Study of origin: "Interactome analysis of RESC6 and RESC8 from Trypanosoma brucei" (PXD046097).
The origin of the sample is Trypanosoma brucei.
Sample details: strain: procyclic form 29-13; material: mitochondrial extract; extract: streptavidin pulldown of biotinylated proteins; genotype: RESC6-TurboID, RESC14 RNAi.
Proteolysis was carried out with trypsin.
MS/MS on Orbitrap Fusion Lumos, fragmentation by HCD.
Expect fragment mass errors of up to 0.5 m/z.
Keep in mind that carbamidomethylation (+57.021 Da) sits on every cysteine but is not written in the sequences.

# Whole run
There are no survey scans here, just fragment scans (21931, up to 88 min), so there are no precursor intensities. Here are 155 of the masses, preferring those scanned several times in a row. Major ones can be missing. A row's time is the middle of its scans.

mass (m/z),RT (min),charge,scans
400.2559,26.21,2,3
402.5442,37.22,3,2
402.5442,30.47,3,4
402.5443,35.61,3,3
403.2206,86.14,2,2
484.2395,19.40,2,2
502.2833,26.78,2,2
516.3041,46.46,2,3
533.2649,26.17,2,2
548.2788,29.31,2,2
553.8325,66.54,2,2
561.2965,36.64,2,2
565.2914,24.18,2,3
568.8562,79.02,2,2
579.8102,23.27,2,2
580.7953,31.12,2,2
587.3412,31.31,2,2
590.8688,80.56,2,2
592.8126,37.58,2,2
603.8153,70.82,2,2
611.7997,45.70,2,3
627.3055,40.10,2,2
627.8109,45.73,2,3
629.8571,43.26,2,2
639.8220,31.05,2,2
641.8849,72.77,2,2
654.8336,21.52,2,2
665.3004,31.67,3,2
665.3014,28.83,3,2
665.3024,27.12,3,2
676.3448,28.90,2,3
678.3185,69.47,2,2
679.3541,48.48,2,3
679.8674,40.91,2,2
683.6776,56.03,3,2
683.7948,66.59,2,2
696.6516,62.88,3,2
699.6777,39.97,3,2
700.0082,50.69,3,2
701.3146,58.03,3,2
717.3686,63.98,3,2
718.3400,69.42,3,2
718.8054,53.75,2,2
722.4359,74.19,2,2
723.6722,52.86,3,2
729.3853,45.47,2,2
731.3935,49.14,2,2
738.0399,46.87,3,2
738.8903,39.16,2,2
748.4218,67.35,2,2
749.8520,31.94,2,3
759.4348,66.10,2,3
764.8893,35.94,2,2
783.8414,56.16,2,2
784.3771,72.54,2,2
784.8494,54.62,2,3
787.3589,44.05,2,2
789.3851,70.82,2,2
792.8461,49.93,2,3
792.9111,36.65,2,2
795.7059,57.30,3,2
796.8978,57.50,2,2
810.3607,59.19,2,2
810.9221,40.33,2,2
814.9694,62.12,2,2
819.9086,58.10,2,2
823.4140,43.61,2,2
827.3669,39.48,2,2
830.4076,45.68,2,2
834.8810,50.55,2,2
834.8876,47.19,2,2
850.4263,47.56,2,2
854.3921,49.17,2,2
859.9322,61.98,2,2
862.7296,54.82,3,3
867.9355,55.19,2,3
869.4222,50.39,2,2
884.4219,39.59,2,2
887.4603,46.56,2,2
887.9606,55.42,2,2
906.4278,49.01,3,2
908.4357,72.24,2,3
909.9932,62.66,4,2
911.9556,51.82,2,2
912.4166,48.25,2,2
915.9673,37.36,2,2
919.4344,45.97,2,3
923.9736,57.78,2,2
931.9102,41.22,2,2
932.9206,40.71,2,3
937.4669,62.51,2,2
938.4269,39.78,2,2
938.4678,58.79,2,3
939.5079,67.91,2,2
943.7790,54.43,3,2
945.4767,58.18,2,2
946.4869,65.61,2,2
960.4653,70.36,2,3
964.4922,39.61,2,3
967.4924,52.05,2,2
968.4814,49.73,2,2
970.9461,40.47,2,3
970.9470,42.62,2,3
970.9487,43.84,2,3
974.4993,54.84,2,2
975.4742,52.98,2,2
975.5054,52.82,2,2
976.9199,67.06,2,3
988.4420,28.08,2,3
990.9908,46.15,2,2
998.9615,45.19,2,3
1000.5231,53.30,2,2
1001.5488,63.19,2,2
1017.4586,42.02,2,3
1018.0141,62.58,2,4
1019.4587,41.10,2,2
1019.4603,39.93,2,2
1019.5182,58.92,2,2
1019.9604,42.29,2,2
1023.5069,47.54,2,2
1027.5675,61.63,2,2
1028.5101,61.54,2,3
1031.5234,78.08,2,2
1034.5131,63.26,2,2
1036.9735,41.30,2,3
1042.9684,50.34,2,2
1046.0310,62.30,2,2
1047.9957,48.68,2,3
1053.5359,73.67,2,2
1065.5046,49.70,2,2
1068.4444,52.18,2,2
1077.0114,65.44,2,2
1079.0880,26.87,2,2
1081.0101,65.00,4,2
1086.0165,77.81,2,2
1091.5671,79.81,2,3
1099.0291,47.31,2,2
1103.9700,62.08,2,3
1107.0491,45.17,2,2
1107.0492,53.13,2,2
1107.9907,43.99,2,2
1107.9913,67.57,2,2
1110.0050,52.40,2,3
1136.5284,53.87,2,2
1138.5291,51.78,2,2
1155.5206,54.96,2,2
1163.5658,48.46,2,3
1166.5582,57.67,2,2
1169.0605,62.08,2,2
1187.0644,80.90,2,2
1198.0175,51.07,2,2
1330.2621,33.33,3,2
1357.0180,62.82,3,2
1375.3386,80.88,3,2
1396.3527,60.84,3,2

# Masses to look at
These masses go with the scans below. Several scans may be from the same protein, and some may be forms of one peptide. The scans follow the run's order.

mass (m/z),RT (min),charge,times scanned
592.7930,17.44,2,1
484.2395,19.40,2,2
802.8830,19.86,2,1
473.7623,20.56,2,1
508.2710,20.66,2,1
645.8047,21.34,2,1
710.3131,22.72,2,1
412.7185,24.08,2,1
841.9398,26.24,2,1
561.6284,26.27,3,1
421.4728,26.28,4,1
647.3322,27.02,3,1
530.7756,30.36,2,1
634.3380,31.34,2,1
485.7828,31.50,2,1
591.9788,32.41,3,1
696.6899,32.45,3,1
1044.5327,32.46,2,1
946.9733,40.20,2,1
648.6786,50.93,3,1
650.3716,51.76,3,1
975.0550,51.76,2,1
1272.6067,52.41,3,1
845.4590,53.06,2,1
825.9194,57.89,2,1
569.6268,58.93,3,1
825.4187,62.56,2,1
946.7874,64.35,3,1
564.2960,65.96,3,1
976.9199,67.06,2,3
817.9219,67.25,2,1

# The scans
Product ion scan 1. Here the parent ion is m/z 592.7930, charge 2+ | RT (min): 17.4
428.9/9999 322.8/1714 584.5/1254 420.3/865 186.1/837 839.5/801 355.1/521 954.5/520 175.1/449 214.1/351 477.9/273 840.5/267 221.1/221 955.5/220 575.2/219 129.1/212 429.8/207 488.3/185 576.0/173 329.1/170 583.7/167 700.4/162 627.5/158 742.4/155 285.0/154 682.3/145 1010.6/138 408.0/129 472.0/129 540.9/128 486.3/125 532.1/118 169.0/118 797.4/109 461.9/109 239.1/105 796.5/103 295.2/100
Ion assignments:
175.1 y1
322.8 y5^2
428.9 y7^2
214.1 b2
839.5 y7-NH3
954.5 y8-NH3
186.1 a2
840.5 y7-NH3 isotope
955.5 y8-NH3 isotope
Sequence: NVDPDRQNAR
Estimated confidence: almost certain, 99%
Source protein: Complex 1 LYR protein domain-containing protein (Tb10.61.1790, Q388C0)

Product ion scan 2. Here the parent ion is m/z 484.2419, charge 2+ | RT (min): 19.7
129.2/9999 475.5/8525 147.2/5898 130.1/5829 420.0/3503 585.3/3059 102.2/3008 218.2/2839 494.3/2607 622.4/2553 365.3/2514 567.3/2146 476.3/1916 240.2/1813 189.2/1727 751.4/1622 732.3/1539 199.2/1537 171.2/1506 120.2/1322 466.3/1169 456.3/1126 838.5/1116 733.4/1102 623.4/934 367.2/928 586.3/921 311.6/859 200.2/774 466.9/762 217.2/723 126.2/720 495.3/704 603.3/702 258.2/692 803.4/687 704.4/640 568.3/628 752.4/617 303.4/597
Ion assignments:
147.2 y1
218.2 y2
365.3 y3
494.3 y4
622.4 y5
751.4 y6
838.5 y7
420.0 y7^2
217.2 b2
603.3 b5
129.2 y1-H2O
199.2 b2-H2O
456.3 b4-H2O
585.3 b5-H2O
732.3 b6-H2O
803.4 b7-H2O
102.2 a1
189.2 a2
475.5 parent-H2O^2
120.2 imm F
495.3 y4 isotope
623.4 y5 isotope
752.4 y6 isotope
Sequence: ESEKEFAK
Estimated confidence: almost certain, 99%
Source protein: Complex 1 LYR protein domain-containing protein (Tb10.61.1790, Q388C0)

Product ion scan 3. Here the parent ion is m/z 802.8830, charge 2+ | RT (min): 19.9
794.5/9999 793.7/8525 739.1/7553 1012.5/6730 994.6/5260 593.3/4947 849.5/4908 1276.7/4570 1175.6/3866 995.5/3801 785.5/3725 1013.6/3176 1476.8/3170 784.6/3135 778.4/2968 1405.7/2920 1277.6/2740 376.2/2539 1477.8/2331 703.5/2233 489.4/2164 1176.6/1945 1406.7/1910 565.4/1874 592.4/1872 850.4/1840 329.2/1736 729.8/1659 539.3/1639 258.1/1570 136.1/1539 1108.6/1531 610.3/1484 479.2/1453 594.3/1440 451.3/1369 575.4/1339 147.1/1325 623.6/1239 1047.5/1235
Ion assignments:
147.1 y1
489.4 y4
778.4 y7
849.5 y8
1012.5 y9
1175.6 y10
1276.7 y11
1405.7 y12
703.5 y12^2
1476.8 y13
739.1 y13^2
329.2 b3
593.3 b5
258.1 y2-H2O
575.4 b5-H2O
565.4 a5
729.8 b13^2 or y13-H2O^2
793.7 parent-H2O^2
136.1 imm Y
594.3 b5 isotope
850.4 y8 isotope
1013.6 y9 isotope
1176.6 y10 isotope
1277.6 y11 isotope
1406.7 y12 isotope
1477.8 y13 isotope
Sequence: KAETYYASSDRGEK
Estimated confidence: almost certain, 99%
Source protein: Manganese/iron superoxide dismutase C-terminal domain-containing protein (Tb04.26G5.610, Q585I1)

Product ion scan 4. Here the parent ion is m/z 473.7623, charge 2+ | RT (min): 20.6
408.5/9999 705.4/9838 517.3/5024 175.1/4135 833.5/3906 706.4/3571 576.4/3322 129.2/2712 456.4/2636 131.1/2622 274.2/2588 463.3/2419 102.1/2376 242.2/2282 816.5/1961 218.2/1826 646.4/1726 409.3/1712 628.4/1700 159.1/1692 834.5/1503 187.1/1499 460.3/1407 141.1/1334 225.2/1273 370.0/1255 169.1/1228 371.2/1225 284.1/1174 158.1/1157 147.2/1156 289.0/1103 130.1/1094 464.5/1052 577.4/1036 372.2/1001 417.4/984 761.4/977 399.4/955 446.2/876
Ion assignments:
175.1 y1
463.3 y3
576.4 y4
289.0 y4^2
705.4 y5
833.5 y6
417.4 y6^2
242.2 b2
371.2 b3
446.2 y3-NH3
816.5 y6-NH3
225.2 b2-NH3
456.4 a4
577.4 y4 isotope
706.4 y5 isotope
834.5 y6 isotope
Sequence: IQEICKR
Estimated confidence: highly likely, 90%
Source protein: Uncharacterized protein (Tb08.10K10.250, Q57YT8)

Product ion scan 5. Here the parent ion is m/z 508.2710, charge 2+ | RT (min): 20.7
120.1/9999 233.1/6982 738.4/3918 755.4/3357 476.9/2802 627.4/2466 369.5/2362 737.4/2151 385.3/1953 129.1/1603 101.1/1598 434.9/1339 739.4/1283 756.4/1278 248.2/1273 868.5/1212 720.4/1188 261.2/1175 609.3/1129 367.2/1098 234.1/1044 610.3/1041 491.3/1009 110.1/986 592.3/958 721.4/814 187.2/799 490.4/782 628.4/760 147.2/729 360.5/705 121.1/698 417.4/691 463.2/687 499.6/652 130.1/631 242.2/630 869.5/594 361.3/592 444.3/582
Ion assignments:
147.2 y1
248.2 y2
385.3 y3
627.4 y5
755.4 y6
868.5 y7
434.9 y7^2
261.2 b2
869.5 b7
129.1 y1-H2O
367.2 y3-H2O
609.3 y5-H2O
737.4 y6-H2O
738.4 y6-NH3
233.1 a2
110.1 imm H
628.4 y5 isotope
739.4 y6-NH3 isotope
756.4 y6 isotope
Sequence: FLQNQHTK
Estimated confidence: almost certain, 99%
Source protein: Complex 1 LYR protein domain-containing protein (Tb10.61.1790, Q388C0)

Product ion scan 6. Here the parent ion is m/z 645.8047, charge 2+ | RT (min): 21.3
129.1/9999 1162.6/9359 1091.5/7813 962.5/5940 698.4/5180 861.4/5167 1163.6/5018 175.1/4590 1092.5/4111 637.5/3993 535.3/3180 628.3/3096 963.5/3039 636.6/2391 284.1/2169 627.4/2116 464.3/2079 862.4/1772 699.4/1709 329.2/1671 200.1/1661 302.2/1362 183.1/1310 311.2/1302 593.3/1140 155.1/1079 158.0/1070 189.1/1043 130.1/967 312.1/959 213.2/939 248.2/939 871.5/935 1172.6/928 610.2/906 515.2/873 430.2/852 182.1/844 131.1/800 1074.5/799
Against scan 3, the neutral mass is about 314.16 Da lighter. Shared peaks include scan 3's b3 and b5. Shifted by that mass: scan 3's y4 to 175.1 (y1 here), y7 to 464.3 (y4 here), y8 to 535.3 (y5 here), y9 to 698.4 (y6 here), y10 to 861.4 (y7 here).
Ion assignments:
175.1 y1
464.3 y4
535.3 y5
698.4 y6
861.4 y7
962.5 y8
1091.5 y9
1162.6 y10
200.1 b2
329.2 b3
430.2 b4
593.3 b5
1074.5 y9-NH3
182.1 b2-H2O
183.1 b2-NH3
311.2 b3-H2O
699.4 y6 isotope
862.4 y7 isotope
963.5 y8 isotope
1092.5 y9 isotope
1163.6 y10 isotope
Sequence: KAETYYASSDR
Estimated confidence: almost certain, 99%
Source protein: Manganese/iron superoxide dismutase C-terminal domain-containing protein (Tb04.26G5.610, Q585I1)

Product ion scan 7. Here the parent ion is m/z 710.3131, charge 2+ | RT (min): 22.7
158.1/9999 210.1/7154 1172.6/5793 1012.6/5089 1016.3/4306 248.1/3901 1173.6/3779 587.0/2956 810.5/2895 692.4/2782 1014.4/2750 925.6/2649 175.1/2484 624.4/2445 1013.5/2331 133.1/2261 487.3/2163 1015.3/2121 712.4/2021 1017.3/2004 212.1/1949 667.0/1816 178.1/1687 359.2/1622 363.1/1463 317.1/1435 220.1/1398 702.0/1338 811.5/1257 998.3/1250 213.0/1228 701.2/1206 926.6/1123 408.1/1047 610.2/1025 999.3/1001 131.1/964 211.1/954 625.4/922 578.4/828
Ion assignments:
175.1 y1
359.2 y3
487.3 y4
624.4 y5
810.5 y7
925.6 y8
1012.6 y9
1172.6 y10
587.0 y10^2
667.0 y11^2
248.1 b2
408.1 b3
610.2 b5
158.1 y1-NH3
220.1 a2
701.2 parent-H2O^2
625.4 y5 isotope
811.5 y7 isotope
926.6 y8 isotope
1013.5 y9 isotope
1173.6 y10 isotope
Sequence: SCCSDVSHQALR
Estimated confidence: almost certain, 99%
Source protein: Uncharacterized protein (Tb08.10K10.250, Q57YT8)

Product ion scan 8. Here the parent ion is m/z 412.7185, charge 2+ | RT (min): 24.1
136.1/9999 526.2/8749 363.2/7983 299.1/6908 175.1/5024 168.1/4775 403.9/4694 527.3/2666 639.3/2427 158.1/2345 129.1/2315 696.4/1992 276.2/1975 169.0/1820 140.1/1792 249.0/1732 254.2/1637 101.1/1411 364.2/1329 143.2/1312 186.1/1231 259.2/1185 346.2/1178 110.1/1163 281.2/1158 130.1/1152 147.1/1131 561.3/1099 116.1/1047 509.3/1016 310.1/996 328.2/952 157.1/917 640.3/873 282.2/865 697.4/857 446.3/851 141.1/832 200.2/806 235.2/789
Ion assignments:
175.1 y1
276.2 y2
363.2 y3
526.2 y4
639.3 y5
696.4 y6
186.1 b2
299.1 b3
157.1 y1-H2O
259.2 y2-NH3
346.2 y3-NH3
509.3 y4-NH3
168.1 b2-H2O
281.2 b3-H2O
101.1 a1
158.1 a2 or y1-NH3
403.9 parent-H2O^2
136.1 imm Y
364.2 y3 isotope
527.3 y4 isotope
640.3 y5 isotope
697.4 y6 isotope
Sequence: QGIYSTR
Estimated confidence: almost certain, 99%
Source protein: Complex 1 LYR protein domain-containing protein (Tb10.61.1790, Q388C0)

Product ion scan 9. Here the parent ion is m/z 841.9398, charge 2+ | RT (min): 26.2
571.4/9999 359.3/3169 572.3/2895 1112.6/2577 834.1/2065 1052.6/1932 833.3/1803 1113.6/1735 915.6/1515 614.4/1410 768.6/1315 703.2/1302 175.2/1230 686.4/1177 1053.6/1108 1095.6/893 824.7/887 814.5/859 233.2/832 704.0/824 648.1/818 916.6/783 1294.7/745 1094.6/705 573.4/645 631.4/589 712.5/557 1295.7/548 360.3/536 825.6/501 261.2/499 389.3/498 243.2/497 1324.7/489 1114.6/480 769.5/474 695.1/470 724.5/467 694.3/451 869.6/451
Compared with scan 5, this peptide measures about 667.34 Da heavier. Recurring here: scan 5's b2 and b7. Moved by the same mass: scan 5's y1 to 814.5 (y7 here), y2 to 915.6 (y8 here), y3 to 1052.6 (y9 here), y5 to 1294.7 (y11 here).
Ion assignments:
175.2 y1
359.3 y3
571.4 y5
686.4 y6
814.5 y7
915.6 y8
1052.6 y9
1294.7 y11
648.1 y11^2
261.2 b2
389.3 b3
631.4 b5
869.6 b7
1112.6 b9
1324.7 b11
243.2 b2-H2O
614.4 b5-NH3
1094.6 b9-H2O
1095.6 b9-NH3
233.2 a2
768.6 b6 or y13^2
833.3 parent-H2O^2
360.3 y3 isotope
572.3 y5 isotope
916.6 y8 isotope
1053.6 y9 isotope
1113.6 b9 isotope
1295.7 y11 isotope
Sequence: FLQNQHTKDPDAIR
Estimated confidence: almost certain, 99%
Source protein: Complex 1 LYR protein domain-containing protein (Tb10.61.1790, Q388C0)

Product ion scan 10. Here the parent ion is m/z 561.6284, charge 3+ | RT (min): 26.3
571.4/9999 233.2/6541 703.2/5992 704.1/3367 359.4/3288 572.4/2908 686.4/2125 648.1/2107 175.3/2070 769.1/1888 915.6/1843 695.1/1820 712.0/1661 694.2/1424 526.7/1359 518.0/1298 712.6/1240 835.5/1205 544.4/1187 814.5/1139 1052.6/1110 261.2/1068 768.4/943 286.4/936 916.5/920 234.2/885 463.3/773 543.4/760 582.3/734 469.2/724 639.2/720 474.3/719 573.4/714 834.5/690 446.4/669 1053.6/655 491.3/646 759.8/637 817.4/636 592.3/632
The same neutral mass as scan 9, in a different charge state and at about the same time. Recurring here: that scan's y1, y3, y5, y6, y7, y8, y9 and y11^2.
Ion assignments:
175.3 y1
359.4 y3
474.3 y4
571.4 y5
286.4 y5^2
686.4 y6
814.5 y7
915.6 y8
1052.6 y9
526.7 y9^2
648.1 y11^2
712.0 y12^2
261.2 b2
518.0 y9-H2O^2
233.2 a2
768.4 b6 or y13^2
572.4 y5 isotope
916.5 y8 isotope
1053.6 y9 isotope
Sequence: FLQNQHTKDPDAIR
Estimated confidence: almost certain, 99%
Source protein: Complex 1 LYR protein domain-containing protein (Tb10.61.1790, Q388C0)

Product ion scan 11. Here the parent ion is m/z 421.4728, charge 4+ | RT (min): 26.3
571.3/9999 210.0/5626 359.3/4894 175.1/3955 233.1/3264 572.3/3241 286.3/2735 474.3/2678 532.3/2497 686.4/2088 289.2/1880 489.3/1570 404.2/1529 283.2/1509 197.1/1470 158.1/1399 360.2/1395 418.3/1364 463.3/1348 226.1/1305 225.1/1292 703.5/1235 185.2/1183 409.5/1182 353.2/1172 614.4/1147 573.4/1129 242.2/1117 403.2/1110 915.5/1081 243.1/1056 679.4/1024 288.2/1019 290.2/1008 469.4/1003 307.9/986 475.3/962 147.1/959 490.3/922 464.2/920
Same neutral mass as scan 10, in a different charge state and at about the same time. The peaks in common include that scan's y1, y3, y4, y5, y5^2, y6 and y8.
Ion assignments:
175.1 y1
288.2 y2
359.3 y3
474.3 y4
571.3 y5
286.3 y5^2
686.4 y6
915.5 y8
404.2 b10^3
158.1 y1-NH3
614.4 b5-NH3
233.1 a2
360.2 y3 isotope
475.3 y4 isotope
572.3 y5 isotope
Sequence: FLQNQHTKDPDAIR
Estimated confidence: almost certain, 99%
Source protein: Complex 1 LYR protein domain-containing protein (Tb10.61.1790, Q388C0)

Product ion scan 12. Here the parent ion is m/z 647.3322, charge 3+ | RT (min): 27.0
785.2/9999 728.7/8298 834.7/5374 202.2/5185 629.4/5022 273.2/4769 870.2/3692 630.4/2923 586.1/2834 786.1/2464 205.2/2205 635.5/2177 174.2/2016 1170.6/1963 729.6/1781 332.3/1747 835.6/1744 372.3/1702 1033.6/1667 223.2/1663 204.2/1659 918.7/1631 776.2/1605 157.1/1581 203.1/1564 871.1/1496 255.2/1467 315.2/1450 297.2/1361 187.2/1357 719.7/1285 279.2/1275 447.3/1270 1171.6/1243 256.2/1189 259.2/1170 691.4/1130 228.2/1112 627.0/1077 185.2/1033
Ion assignments:
204.2 y2
332.3 y3
447.3 y4
691.4 y6
918.7 y8
1033.6 y9
1170.6 y10
586.1 y10^2
635.5 y11^2
728.7 y13^2
785.2 y14^2
834.7 y15^2
870.2 y16^2
202.2 b2
273.2 b3
372.3 b4
187.2 y2-NH3
315.2 y3-NH3
185.2 b2-NH3
255.2 b3-H2O
174.2 a2
1171.6 y10 isotope
Sequence: NSAVLGEVHDVKEDDKGK
Estimated confidence: almost certain, 99%
Source protein: Uncharacterized protein (Tb08.10K10.250, Q57YT8)

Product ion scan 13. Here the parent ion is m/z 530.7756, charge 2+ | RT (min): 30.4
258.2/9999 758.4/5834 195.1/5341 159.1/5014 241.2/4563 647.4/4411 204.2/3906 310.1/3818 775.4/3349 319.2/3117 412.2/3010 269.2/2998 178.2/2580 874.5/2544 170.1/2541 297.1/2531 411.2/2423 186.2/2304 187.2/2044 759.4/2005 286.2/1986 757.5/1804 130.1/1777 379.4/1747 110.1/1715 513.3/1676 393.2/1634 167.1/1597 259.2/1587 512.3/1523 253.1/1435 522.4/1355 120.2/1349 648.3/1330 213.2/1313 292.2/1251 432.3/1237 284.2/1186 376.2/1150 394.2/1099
Ion assignments:
204.2 y2
319.2 y3
432.3 y4
647.4 y7
775.4 y8
874.5 y9
286.2 b2
130.1 y1-NH3
186.2 y2-H2O
757.5 y8-H2O
758.4 y8-NH3
379.4 y8-H2O^2
258.2 a2
648.3 y7 isotope
759.4 y8-NH3 isotope
Sequence: WVQGGTIDGK
Estimated confidence: almost certain, 99%
Source protein: Complex 1 LYR protein domain-containing protein (Tb10.61.1790, Q388C0)

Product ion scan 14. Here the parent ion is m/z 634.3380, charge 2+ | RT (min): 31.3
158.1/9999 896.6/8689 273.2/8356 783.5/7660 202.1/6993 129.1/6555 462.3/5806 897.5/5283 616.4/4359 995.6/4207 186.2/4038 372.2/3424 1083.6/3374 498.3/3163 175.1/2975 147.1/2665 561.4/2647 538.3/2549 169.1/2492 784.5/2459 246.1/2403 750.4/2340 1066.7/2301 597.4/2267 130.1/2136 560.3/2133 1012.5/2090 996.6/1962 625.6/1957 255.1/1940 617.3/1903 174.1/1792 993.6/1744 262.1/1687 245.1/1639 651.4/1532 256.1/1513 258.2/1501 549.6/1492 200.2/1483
Against scan 12, the neutral mass is about 672.31 Da lighter. Shared peaks include that scan's b2, b3 and b4. Shifted by that mass: scan 12's y8 to 246.1 (y2 here), y10 to 498.3 (y4 here).
Ion assignments:
147.1 y1
246.1 y2
498.3 y4
597.4 y5
783.5 y7
896.6 y8
995.6 y9
1066.7 y10
202.1 b2
273.2 b3
372.2 b4
561.4 b11^2
129.1 y1-H2O
255.1 b3-H2O
174.1 a2
245.1 a3
625.6 parent-H2O^2
784.5 y7 isotope
897.5 y8 isotope
996.6 y9 isotope
Sequence: NSAVLGEVHDVK
Estimated confidence: almost certain, 99%
Source protein: Uncharacterized protein (Tb08.10K10.250, Q57YT8)

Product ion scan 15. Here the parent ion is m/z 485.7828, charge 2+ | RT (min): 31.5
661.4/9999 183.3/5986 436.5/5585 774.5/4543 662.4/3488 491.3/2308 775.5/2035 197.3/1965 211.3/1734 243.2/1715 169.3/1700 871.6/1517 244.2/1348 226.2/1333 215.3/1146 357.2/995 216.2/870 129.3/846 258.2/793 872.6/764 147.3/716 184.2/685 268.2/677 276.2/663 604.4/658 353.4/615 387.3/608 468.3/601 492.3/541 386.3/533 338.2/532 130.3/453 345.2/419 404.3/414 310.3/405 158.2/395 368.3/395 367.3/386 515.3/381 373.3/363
Ion assignments:
147.3 y1
276.2 y2
404.3 y3
491.3 y4
604.4 y5
661.4 y6
774.5 y7
871.6 y8
436.5 y8^2
197.3 b2
310.3 b3
367.3 b4
129.3 y1-H2O
258.2 y2-H2O
386.3 y3-H2O
387.3 y3-NH3
169.3 a2
492.3 y4 isotope
662.4 y6 isotope
775.5 y7 isotope
872.6 y8 isotope
Sequence: VPIGISQEK
Estimated confidence: almost certain, 99%
Source protein: Complex 1 LYR protein domain-containing protein (Tb10.61.1790, Q388C0)

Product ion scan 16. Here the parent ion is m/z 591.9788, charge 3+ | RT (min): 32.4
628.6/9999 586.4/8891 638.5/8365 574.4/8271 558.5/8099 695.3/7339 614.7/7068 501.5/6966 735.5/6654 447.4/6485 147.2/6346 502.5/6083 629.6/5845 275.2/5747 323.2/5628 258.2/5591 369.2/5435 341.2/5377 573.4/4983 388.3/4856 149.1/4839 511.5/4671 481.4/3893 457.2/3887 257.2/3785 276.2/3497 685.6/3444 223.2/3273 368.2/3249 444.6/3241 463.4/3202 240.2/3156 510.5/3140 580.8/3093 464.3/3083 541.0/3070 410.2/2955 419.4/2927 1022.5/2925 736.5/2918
Ion assignments:
147.2 y1
275.2 y2
388.3 y3
501.5 y4
735.5 y6
558.5 y9^2
695.3 y11^2
257.2 y2-H2O
1022.5 b9-NH3
419.4 b11-H2O^3
368.2 b4-H2O or y6^2
638.5 y5 or y10^2
586.4 parent-H2O^3
736.5 y6 isotope
Sequence: QGTVLCHDQPHLLQK
Estimated confidence: highly likely, 90%
Source protein: Uncharacterized protein (Tb08.10K10.250, Q57YT8)

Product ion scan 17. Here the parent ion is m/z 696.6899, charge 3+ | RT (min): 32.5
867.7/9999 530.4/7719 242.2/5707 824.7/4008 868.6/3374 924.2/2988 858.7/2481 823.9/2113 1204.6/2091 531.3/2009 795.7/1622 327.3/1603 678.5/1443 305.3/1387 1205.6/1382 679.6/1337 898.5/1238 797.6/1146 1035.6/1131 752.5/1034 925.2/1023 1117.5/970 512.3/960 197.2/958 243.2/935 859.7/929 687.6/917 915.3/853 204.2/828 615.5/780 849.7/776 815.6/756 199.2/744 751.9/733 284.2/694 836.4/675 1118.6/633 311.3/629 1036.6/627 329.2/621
Ion assignments:
204.2 y2
305.3 y3
530.4 y6
797.6 y9
898.5 y10
1035.6 y11
615.5 y13^2
751.9 y16^2
795.7 y17^2
823.9 y18^2
867.7 y19^2
924.2 y20^2
242.2 b3
512.3 y6-H2O
915.3 y20-H2O^2
327.3 a4
531.3 y6 isotope
1036.6 y11 isotope
Sequence: AGLLSGSGSEGHHTGPIPGATGK
Estimated confidence: almost certain, 99%
Source protein: Complex 1 LYR protein domain-containing protein (Tb10.61.1790, Q388C0)

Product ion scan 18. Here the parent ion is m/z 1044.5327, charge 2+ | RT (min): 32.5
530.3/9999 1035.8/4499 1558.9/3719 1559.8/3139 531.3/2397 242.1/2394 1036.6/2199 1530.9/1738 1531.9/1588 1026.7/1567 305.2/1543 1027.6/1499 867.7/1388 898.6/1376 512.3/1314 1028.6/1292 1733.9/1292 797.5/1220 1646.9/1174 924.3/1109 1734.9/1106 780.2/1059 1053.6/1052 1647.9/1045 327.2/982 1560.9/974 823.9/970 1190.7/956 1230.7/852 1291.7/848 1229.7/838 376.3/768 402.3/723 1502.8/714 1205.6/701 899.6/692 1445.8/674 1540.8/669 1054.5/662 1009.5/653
Same neutral mass as scan 17, in a different charge state and at about the same time. Recurring here: scan 17's b3, y3, y6, y9, y10, y18^2, y19^2 and y20^2.
Ion assignments:
305.2 y3
376.3 y4
530.3 y6
797.5 y9
898.6 y10
1229.7 y13
1502.8 y16
1646.9 y18
823.9 y18^2
1733.9 y19
867.7 y19^2
924.3 y20^2
1009.5 y22^2
242.1 b3
1053.6 b12
1190.7 b13
1291.7 b14
1558.9 b17
780.2 b17^2
512.3 y6-H2O
1540.8 b17-H2O
327.2 a4
1530.9 a17
531.3 y6 isotope
899.6 y10 isotope
1054.5 b12 isotope
1559.8 b17 isotope
1647.9 y18 isotope
1734.9 y19 isotope
Sequence: AGLLSGSGSEGHHTGPIPGATGK
Estimated confidence: almost certain, 99%
Source protein: Complex 1 LYR protein domain-containing protein (Tb10.61.1790, Q388C0)

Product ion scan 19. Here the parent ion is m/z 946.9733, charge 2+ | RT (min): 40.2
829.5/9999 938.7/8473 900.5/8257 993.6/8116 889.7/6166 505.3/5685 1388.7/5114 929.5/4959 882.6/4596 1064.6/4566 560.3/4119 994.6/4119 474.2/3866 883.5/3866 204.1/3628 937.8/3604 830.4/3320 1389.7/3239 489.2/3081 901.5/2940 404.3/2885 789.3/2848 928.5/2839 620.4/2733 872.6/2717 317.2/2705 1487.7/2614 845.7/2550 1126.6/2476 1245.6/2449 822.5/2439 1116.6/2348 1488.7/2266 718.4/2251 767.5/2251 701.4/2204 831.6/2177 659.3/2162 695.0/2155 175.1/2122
Ion assignments:
204.1 y2
317.2 y3
404.3 y4
505.3 y5
620.4 y6
767.5 y7
993.6 y9
1064.6 y10
889.7 y16^2
474.2 b4
701.4 b6
829.5 b7
900.5 b8
1126.6 b10
1388.7 b12
695.0 b12^2
789.3 b14^2
845.7 b15^2
560.3 a5
872.6 a8
1245.6 a11
937.8 parent-H2O^2
830.4 b7 isotope
901.5 b8 isotope
994.6 y9 isotope
1389.7 b12 isotope
Sequence: DRSDNLKAPEFDTSLGK
Estimated confidence: almost certain, 99%
Source protein: Complex 1 LYR protein domain-containing protein (Tb10.61.1790, Q388C0)

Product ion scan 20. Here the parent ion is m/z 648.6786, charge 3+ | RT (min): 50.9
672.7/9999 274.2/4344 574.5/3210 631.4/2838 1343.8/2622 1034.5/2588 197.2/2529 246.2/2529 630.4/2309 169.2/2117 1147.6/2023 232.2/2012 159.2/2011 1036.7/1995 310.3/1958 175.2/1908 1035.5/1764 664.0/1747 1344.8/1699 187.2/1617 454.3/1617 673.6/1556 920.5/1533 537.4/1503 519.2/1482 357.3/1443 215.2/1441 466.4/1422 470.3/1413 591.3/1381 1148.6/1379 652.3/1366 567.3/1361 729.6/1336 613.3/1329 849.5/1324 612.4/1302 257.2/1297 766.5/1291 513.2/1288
Ion assignments:
175.2 y1
246.2 y2
159.2 y3^2
454.3 y4
591.3 y5
849.5 y7
920.5 y8
1034.5 y9
1147.6 y10
574.5 y10^2
1343.8 y12
672.7 y12^2
274.2 b2
513.2 b9^2
613.3 b11^2
567.3 b15^3
470.3 b4-H2O
1035.5 y9 isotope
1148.6 y10 isotope
1344.8 y12 isotope
Sequence: LCLTLPVLNAEEHHAAR
Estimated confidence: almost certain, 99%
Source protein: Uncharacterized protein (Tb08.10K10.250, Q57YT8)

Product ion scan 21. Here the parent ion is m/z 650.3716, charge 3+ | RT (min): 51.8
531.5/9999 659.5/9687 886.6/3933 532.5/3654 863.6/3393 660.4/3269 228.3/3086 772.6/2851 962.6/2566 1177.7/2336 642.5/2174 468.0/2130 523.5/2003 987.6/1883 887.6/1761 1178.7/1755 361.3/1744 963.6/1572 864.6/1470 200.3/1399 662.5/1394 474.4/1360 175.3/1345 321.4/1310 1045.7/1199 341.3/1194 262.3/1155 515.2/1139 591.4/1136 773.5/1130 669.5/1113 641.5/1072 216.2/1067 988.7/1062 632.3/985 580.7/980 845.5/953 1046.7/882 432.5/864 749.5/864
Ion assignments:
175.3 y1
262.3 y2
361.3 y3
474.4 y4
531.5 y5
659.5 y6
772.6 y7
886.6 y8
987.6 y9
228.3 b2
341.3 b3
591.4 b5
662.5 b6
749.5 b7
863.6 b8
432.5 b8^2
962.6 b9
1177.7 b11
641.5 y6-H2O
642.5 y6-NH3
845.5 b8-H2O
1045.7 b10-H2O
523.5 b10-H2O^2
200.3 a2
660.4 y6 isotope
773.5 y7 isotope
864.6 b8 isotope
887.6 y8 isotope
963.6 b9 isotope
988.7 y9 isotope
1046.7 b10-H2O isotope
1178.7 b11 isotope
Sequence: LNILHASNVTNIQGIVSR
Estimated confidence: almost certain, 99%
Source protein: Uncharacterized protein (Tb08.10K10.250, Q57YT8)

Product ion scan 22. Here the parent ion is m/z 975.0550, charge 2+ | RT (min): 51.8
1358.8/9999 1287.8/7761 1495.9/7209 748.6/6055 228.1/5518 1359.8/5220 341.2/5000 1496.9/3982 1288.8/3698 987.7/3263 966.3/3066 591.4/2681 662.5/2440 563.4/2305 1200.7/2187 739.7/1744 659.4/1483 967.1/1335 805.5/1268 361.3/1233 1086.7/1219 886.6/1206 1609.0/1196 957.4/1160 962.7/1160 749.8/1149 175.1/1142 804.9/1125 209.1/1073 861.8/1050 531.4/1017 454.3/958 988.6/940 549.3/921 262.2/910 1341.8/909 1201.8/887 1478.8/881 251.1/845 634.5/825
The same neutral mass as scan 21, in a different charge state and at about the same time. The peaks in common include that scan's b9, y1, y2, y3, y5, y6, y8 and y9.
Ion assignments:
175.1 y1
262.2 y2
361.3 y3
531.4 y5
659.4 y6
886.6 y8
987.7 y9
1086.7 y10
1200.7 y11
1287.8 y12
1358.8 y13
1495.9 y14
748.6 y14^2
1609.0 y15
861.8 y16^2
228.1 b2
341.2 b3
454.3 b4
591.4 b5
662.5 b6
962.7 b9
1341.8 y13-NH3
1478.8 y14-NH3
739.7 y14-H2O^2
563.4 a5
634.5 a6
966.3 parent-H2O^2
988.6 y9 isotope
1201.8 y11 isotope
1288.8 y12 isotope
1359.8 y13 isotope
1496.9 y14 isotope
Sequence: LNILHASNVTNIQGIVSR
Estimated confidence: almost certain, 99%
Source protein: Uncharacterized protein (Tb08.10K10.250, Q57YT8)

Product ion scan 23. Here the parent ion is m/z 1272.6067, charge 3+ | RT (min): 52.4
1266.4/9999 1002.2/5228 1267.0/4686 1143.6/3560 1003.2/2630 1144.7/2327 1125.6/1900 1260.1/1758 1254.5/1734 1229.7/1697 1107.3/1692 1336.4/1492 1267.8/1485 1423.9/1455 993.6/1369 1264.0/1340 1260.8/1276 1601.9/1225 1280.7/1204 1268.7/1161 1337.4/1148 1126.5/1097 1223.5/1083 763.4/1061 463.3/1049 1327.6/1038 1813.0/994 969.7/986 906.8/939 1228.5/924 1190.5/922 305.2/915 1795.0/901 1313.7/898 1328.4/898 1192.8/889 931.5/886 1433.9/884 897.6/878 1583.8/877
Ion assignments:
305.2 y3
463.3 y5
931.5 y9
1143.6 y11
1280.7 y12
1002.2 y18^2
1107.3 y20^2
1264.0 y23^2
969.7 b9
1601.9 b14
906.8 b16^2
1336.4 b23^2
1583.8 b14-H2O
1125.6 y11-H2O or y30^3
1327.6 b23-H2O^2 or b23-NH3^2
1266.4 parent-H2O^3
1144.7 y11 isotope
Sequence: EPVDKEGVDYRDVVPLPPFEDHHPDFSYASATGK as its M+2 isotope
Estimated confidence: highly likely, 90%
Source protein: Complex 1 LYR protein domain-containing protein (Tb10.61.1790, Q388C0)

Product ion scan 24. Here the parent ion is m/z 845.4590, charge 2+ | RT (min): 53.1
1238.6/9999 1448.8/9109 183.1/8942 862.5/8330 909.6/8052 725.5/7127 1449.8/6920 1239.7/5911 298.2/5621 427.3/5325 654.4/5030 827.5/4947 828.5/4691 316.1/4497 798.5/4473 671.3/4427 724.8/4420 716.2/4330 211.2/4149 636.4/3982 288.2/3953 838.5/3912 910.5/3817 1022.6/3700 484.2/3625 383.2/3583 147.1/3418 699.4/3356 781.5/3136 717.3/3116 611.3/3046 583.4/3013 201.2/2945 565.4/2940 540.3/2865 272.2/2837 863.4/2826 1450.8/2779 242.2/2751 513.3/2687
Ion assignments:
147.1 y1
636.4 y5
838.5 y7
909.6 y8
1022.6 y9
1238.6 y11
1448.8 y13
242.2 b2
781.5 b7
910.5 y8 isotope
1239.7 y11 isotope
1449.8 y13 isotope
Sequence: KIPLSEIASDDNFLK
Estimated confidence: almost certain, 99%
Source protein: Manganese/iron superoxide dismutase C-terminal domain-containing protein (Tb04.26G5.610, Q585I1)

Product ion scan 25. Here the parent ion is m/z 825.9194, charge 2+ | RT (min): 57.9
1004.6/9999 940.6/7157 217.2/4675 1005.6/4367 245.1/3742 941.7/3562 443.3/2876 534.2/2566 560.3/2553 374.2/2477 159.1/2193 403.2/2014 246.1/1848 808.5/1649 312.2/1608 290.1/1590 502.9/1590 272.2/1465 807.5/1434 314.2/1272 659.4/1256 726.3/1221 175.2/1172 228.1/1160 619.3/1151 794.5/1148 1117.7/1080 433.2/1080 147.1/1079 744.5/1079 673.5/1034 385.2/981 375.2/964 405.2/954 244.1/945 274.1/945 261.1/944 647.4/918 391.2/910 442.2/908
Ion assignments:
147.1 y1
261.1 y3
433.2 y5
794.5 y8
1004.6 y10
502.9 y10^2
1117.7 y11
245.1 b2
374.2 b3
534.2 b4
647.4 b5
744.5 b6
244.1 y3-NH3
314.2 y4-H2O
726.3 b6-H2O
940.6 b8-H2O
217.2 a2
619.3 a5
941.7 b8-H2O isotope
1005.6 y10 isotope
Sequence: MLECIPLTM[+15.9949]LTAGGK
Estimated confidence: almost certain, 99%
Source protein: Uncharacterized protein (Tb08.10K10.250, Q57YT8)

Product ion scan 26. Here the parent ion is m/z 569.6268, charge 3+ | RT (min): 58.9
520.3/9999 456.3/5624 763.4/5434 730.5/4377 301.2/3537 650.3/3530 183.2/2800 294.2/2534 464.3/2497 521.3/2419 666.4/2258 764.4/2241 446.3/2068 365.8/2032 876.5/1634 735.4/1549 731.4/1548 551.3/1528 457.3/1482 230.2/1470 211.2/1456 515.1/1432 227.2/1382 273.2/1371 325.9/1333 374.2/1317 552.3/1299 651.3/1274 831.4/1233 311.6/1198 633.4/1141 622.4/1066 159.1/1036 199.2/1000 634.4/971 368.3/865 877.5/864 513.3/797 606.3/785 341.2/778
Ion assignments:
294.2 y2
520.3 y4
633.4 y5
730.5 y6
365.8 y6^2
831.4 y7
301.2 b2
464.3 b3
650.3 b4
325.9 b4^2
763.4 b5
876.5 b6
446.3 b3-H2O
273.2 a2
735.4 a5
622.4 y10^2 or a4
159.1 imm W
521.3 y4 isotope
651.3 b4 isotope
731.4 y6 isotope
764.4 b5 isotope
877.5 b6 isotope
Sequence: HYYWLLTPLPEM[+15.9949]K
Estimated confidence: almost certain, 99%
Source protein: Complex 1 LYR protein domain-containing protein (Tb10.61.1790, Q388C0)

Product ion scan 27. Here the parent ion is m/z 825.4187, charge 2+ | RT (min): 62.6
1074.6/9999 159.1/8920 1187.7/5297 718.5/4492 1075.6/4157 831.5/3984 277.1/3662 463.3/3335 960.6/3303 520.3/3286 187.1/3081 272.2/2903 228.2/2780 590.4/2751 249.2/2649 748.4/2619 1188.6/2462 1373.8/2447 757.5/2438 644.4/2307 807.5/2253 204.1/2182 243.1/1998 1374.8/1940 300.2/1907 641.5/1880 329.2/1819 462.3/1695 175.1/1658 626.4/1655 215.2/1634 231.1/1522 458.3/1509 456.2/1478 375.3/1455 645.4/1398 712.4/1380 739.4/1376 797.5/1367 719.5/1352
Ion assignments:
175.1 y1
375.3 y3
462.3 y4
590.4 y5
718.5 y6
831.5 y7
960.6 y8
1074.6 y9
1187.7 y10
1373.8 y11
277.1 b2
463.3 b3
1188.6 b9
249.2 a2
159.1 imm W
719.5 y6 isotope
1075.6 y9 isotope
1374.8 y11 isotope
Sequence: FEWLNELQQSSLR
Estimated confidence: almost certain, 99%
Source protein: Uncharacterized protein (Tb11.02.5580, Q384P7)

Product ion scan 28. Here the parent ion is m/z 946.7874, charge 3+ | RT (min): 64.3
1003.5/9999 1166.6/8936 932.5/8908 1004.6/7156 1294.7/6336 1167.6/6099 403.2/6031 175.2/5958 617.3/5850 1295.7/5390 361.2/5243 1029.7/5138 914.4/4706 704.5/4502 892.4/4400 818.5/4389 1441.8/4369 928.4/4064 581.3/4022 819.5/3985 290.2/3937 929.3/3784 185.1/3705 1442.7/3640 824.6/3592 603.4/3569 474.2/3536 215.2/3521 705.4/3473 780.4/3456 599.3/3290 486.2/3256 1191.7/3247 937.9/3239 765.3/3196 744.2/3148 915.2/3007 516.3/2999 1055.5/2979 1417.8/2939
Ion assignments:
175.2 y1
290.2 y2
403.2 y3
516.3 y4
603.4 y5
704.5 y6
818.5 y7
932.5 y8
1003.5 y9
1166.6 y10
1294.7 y11
1441.8 y12
1029.7 y18^2
617.3 b6
780.4 b7
599.3 b6-H2O
215.2 a2
1004.6 y9 isotope
1167.6 y10 isotope
1295.7 y11 isotope
1442.7 y12 isotope
Sequence: ELTTTAYPDGSM[+15.9949]LFQYANNTSILDR as its M+1 isotope
Estimated confidence: highly likely, 95%
Source protein: Manganese/iron superoxide dismutase C-terminal domain-containing protein (Tb04.26G5.610, Q585I1)

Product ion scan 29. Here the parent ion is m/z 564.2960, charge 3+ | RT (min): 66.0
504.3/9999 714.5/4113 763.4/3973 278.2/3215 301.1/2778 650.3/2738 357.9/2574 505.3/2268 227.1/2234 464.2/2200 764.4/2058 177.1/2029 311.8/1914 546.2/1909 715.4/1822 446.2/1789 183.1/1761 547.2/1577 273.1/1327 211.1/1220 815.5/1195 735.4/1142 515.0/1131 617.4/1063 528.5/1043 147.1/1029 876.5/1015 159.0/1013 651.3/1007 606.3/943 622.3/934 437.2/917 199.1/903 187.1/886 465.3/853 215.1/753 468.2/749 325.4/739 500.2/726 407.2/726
Relative to scan 26, the neutral mass is about 15.99 Da lighter. Shared peaks include scan 26's b2, b3, b4, b5 and b6. Shifted by that mass, divided by the ion's charge: that scan's y2 to 278.2, y4 to 504.3, y5 to 617.4, y6 to 714.5, y6^2 to 357.9.
Ion assignments:
147.1 y1
278.2 y2
407.2 y3
504.3 y4
617.4 y5
714.5 y6
357.9 y6^2
815.5 y7
301.1 b2
464.2 b3
650.3 b4
763.4 b5
876.5 b6
446.2 b3-H2O
273.1 a2
622.3 a4
735.4 a5
159.0 imm W
465.3 b3 isotope
505.3 y4 isotope
651.3 b4 isotope
715.4 y6 isotope
764.4 b5 isotope
Sequence: HYYWLLTPLPEMK
Estimated confidence: almost certain, 99%
Source protein: Complex 1 LYR protein domain-containing protein (Tb10.61.1790, Q388C0)

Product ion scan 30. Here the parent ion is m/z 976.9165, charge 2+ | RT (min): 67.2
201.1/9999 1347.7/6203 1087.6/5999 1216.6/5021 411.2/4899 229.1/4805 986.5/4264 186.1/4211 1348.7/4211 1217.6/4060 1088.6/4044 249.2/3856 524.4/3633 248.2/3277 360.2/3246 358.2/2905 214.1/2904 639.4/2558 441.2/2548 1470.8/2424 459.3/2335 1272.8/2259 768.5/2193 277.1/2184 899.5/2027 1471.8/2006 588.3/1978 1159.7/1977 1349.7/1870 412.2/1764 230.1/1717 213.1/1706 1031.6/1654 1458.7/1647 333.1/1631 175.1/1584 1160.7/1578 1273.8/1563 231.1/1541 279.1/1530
Ion assignments:
248.2 y2
411.2 y3
524.4 y4
639.4 y5
768.5 y6
899.5 y7
986.5 y8
1087.6 y9
1216.6 y10
1347.7 y11
229.1 b2
358.2 b3
459.3 b4
441.2 b4-H2O
588.3 b5-H2O
201.1 a2
412.2 y3 isotope
1088.6 y9 isotope
1217.6 y10 isotope
1348.7 y11 isotope
Sequence: DIETM[+15.9949]METSMEDLYTK
Estimated confidence: almost certain, 98%
Source protein: Complex 1 LYR protein domain-containing protein (Tb10.61.1790, Q388C0)

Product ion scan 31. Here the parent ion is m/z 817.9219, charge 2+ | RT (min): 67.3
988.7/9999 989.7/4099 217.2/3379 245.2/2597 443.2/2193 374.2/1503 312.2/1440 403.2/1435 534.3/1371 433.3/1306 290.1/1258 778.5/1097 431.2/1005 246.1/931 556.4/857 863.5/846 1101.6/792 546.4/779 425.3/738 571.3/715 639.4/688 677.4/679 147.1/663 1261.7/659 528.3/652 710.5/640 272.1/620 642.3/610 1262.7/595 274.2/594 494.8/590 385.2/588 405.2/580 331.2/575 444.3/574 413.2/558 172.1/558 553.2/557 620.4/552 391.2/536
Compared with scan 25, this peptide measures about 15.99 Da lighter. The peaks in common include scan 25's b2, b3, b4, y1 and y5. Shifted by that mass, divided by the ion's charge: that scan's y8 to 778.5, y10 to 988.7, y10^2 to 494.8, y11 to 1101.6.
Ion assignments:
147.1 y1
433.3 y5
546.4 y6
677.4 y7
778.5 y8
988.7 y10
494.8 y10^2
1101.6 y11
1261.7 y12
245.2 b2
374.2 b3
534.3 b4
528.3 y6-H2O
217.2 a2
989.7 y10 isotope
1262.7 y12 isotope
Sequence: MLECIPLTMLTAGGK
Estimated confidence: almost certain, 99%
Source protein: Uncharacterized protein (Tb08.10K10.250, Q57YT8)

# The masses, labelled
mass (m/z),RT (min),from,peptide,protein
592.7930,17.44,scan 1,NVDPDRQNAR,Complex 1 LYR protein domain-containing protein (Q388C0)
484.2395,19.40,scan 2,ESEKEFAK,Complex 1 LYR protein domain-containing protein (Q388C0)
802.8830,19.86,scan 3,KAETYYASSDRGEK,Tb04.26G5.610
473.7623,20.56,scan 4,IQEICKR,Tb08.10K10.250
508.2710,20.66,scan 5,FLQNQHTK,Complex 1 LYR protein domain-containing protein (Q388C0)
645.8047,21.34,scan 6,KAETYYASSDR,Tb04.26G5.610
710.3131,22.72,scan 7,SCCSDVSHQALR,Tb08.10K10.250
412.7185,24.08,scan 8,QGIYSTR,Complex 1 LYR protein domain-containing protein (Q388C0)
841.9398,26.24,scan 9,FLQNQHTKDPDAIR,Complex 1 LYR protein domain-containing protein (Q388C0)
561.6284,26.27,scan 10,FLQNQHTKDPDAIR,Complex 1 LYR protein domain-containing protein (Q388C0)
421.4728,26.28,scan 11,FLQNQHTKDPDAIR,Complex 1 LYR protein domain-containing protein (Q388C0)
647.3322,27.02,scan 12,NSAVLGEVHDVKEDDKGK,Tb08.10K10.250
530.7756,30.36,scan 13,WVQGGTIDGK,Complex 1 LYR protein domain-containing protein (Q388C0)
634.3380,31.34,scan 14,NSAVLGEVHDVK,Tb08.10K10.250
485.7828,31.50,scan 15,VPIGISQEK,Complex 1 LYR protein domain-containing protein (Q388C0)
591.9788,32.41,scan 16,QGTVLCHDQPHLLQK,Tb08.10K10.250
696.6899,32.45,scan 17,AGLLSGSGSEGHHTGPIPGATGK,Complex 1 LYR protein domain-containing protein (Q388C0)
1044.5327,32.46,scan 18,AGLLSGSGSEGHHTGPIPGATGK,Complex 1 LYR protein domain-containing protein (Q388C0)
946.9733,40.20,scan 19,DRSDNLKAPEFDTSLGK,Complex 1 LYR protein domain-containing protein (Q388C0)
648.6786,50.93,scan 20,LCLTLPVLNAEEHHAAR,Tb08.10K10.250
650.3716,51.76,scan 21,LNILHASNVTNIQGIVSR,Tb08.10K10.250
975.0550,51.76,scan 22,LNILHASNVTNIQGIVSR,Tb08.10K10.250
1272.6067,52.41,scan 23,EPVDKEGVDYRDVVPLPPFEDHHPDFSYASATGK as its M+2 isotope,Complex 1 LYR protein domain-containing protein (Q388C0)
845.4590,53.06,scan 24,KIPLSEIASDDNFLK,Tb04.26G5.610
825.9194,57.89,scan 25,MLECIPLTM[+15.9949]LTAGGK,Tb08.10K10.250
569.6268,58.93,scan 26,HYYWLLTPLPEM[+15.9949]K,Complex 1 LYR protein domain-containing protein (Q388C0)
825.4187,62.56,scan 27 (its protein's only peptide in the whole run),FEWLNELQQSSLR,Uncharacterized protein (Q384P7) (rests on one peptide)
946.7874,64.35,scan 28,ELTTTAYPDGSM[+15.9949]LFQYANNTSILDR as its M+1 isotope,Tb04.26G5.610
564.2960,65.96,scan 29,HYYWLLTPLPEMK,Complex 1 LYR protein domain-containing protein (Q388C0)
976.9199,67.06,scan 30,DIETM[+15.9949]METSMEDLYTK,Complex 1 LYR protein domain-containing protein (Q388C0)
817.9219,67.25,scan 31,MLECIPLTMLTAGGK,Tb08.10K10.250

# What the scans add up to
- Scans 1, 2, 5, 8, 9, 10, 11, 13, 15, 17, 18, 19, 23, 26, 29 and 30: 12 peptides of Complex 1 LYR protein domain-containing protein (Tb10.61.1790, Q388C0). These scans cover residues 40-62, 66-72, 102-118, 140-173, 210-222, 229-242, 316-323, 363-372, 403-418, 499-507 and 585-594 of its 713 residues.
- Scans 3, 6, 24 and 28: 4 peptides of Manganese/iron superoxide dismutase C-terminal domain-containing protein (Tb04.26G5.610, Q585I1). These scans cover residues 65-79, 270-283 and 394-418 of its 439 residues.
- Scans 4, 7, 12, 14, 16, 20, 21, 22, 25 and 31: 8 peptides of Uncharacterized protein (Tb08.10K10.250, Q57YT8). These scans cover residues 63-79, 183-212, 424-448, 604-618 and 708-722 of its 1007 residues.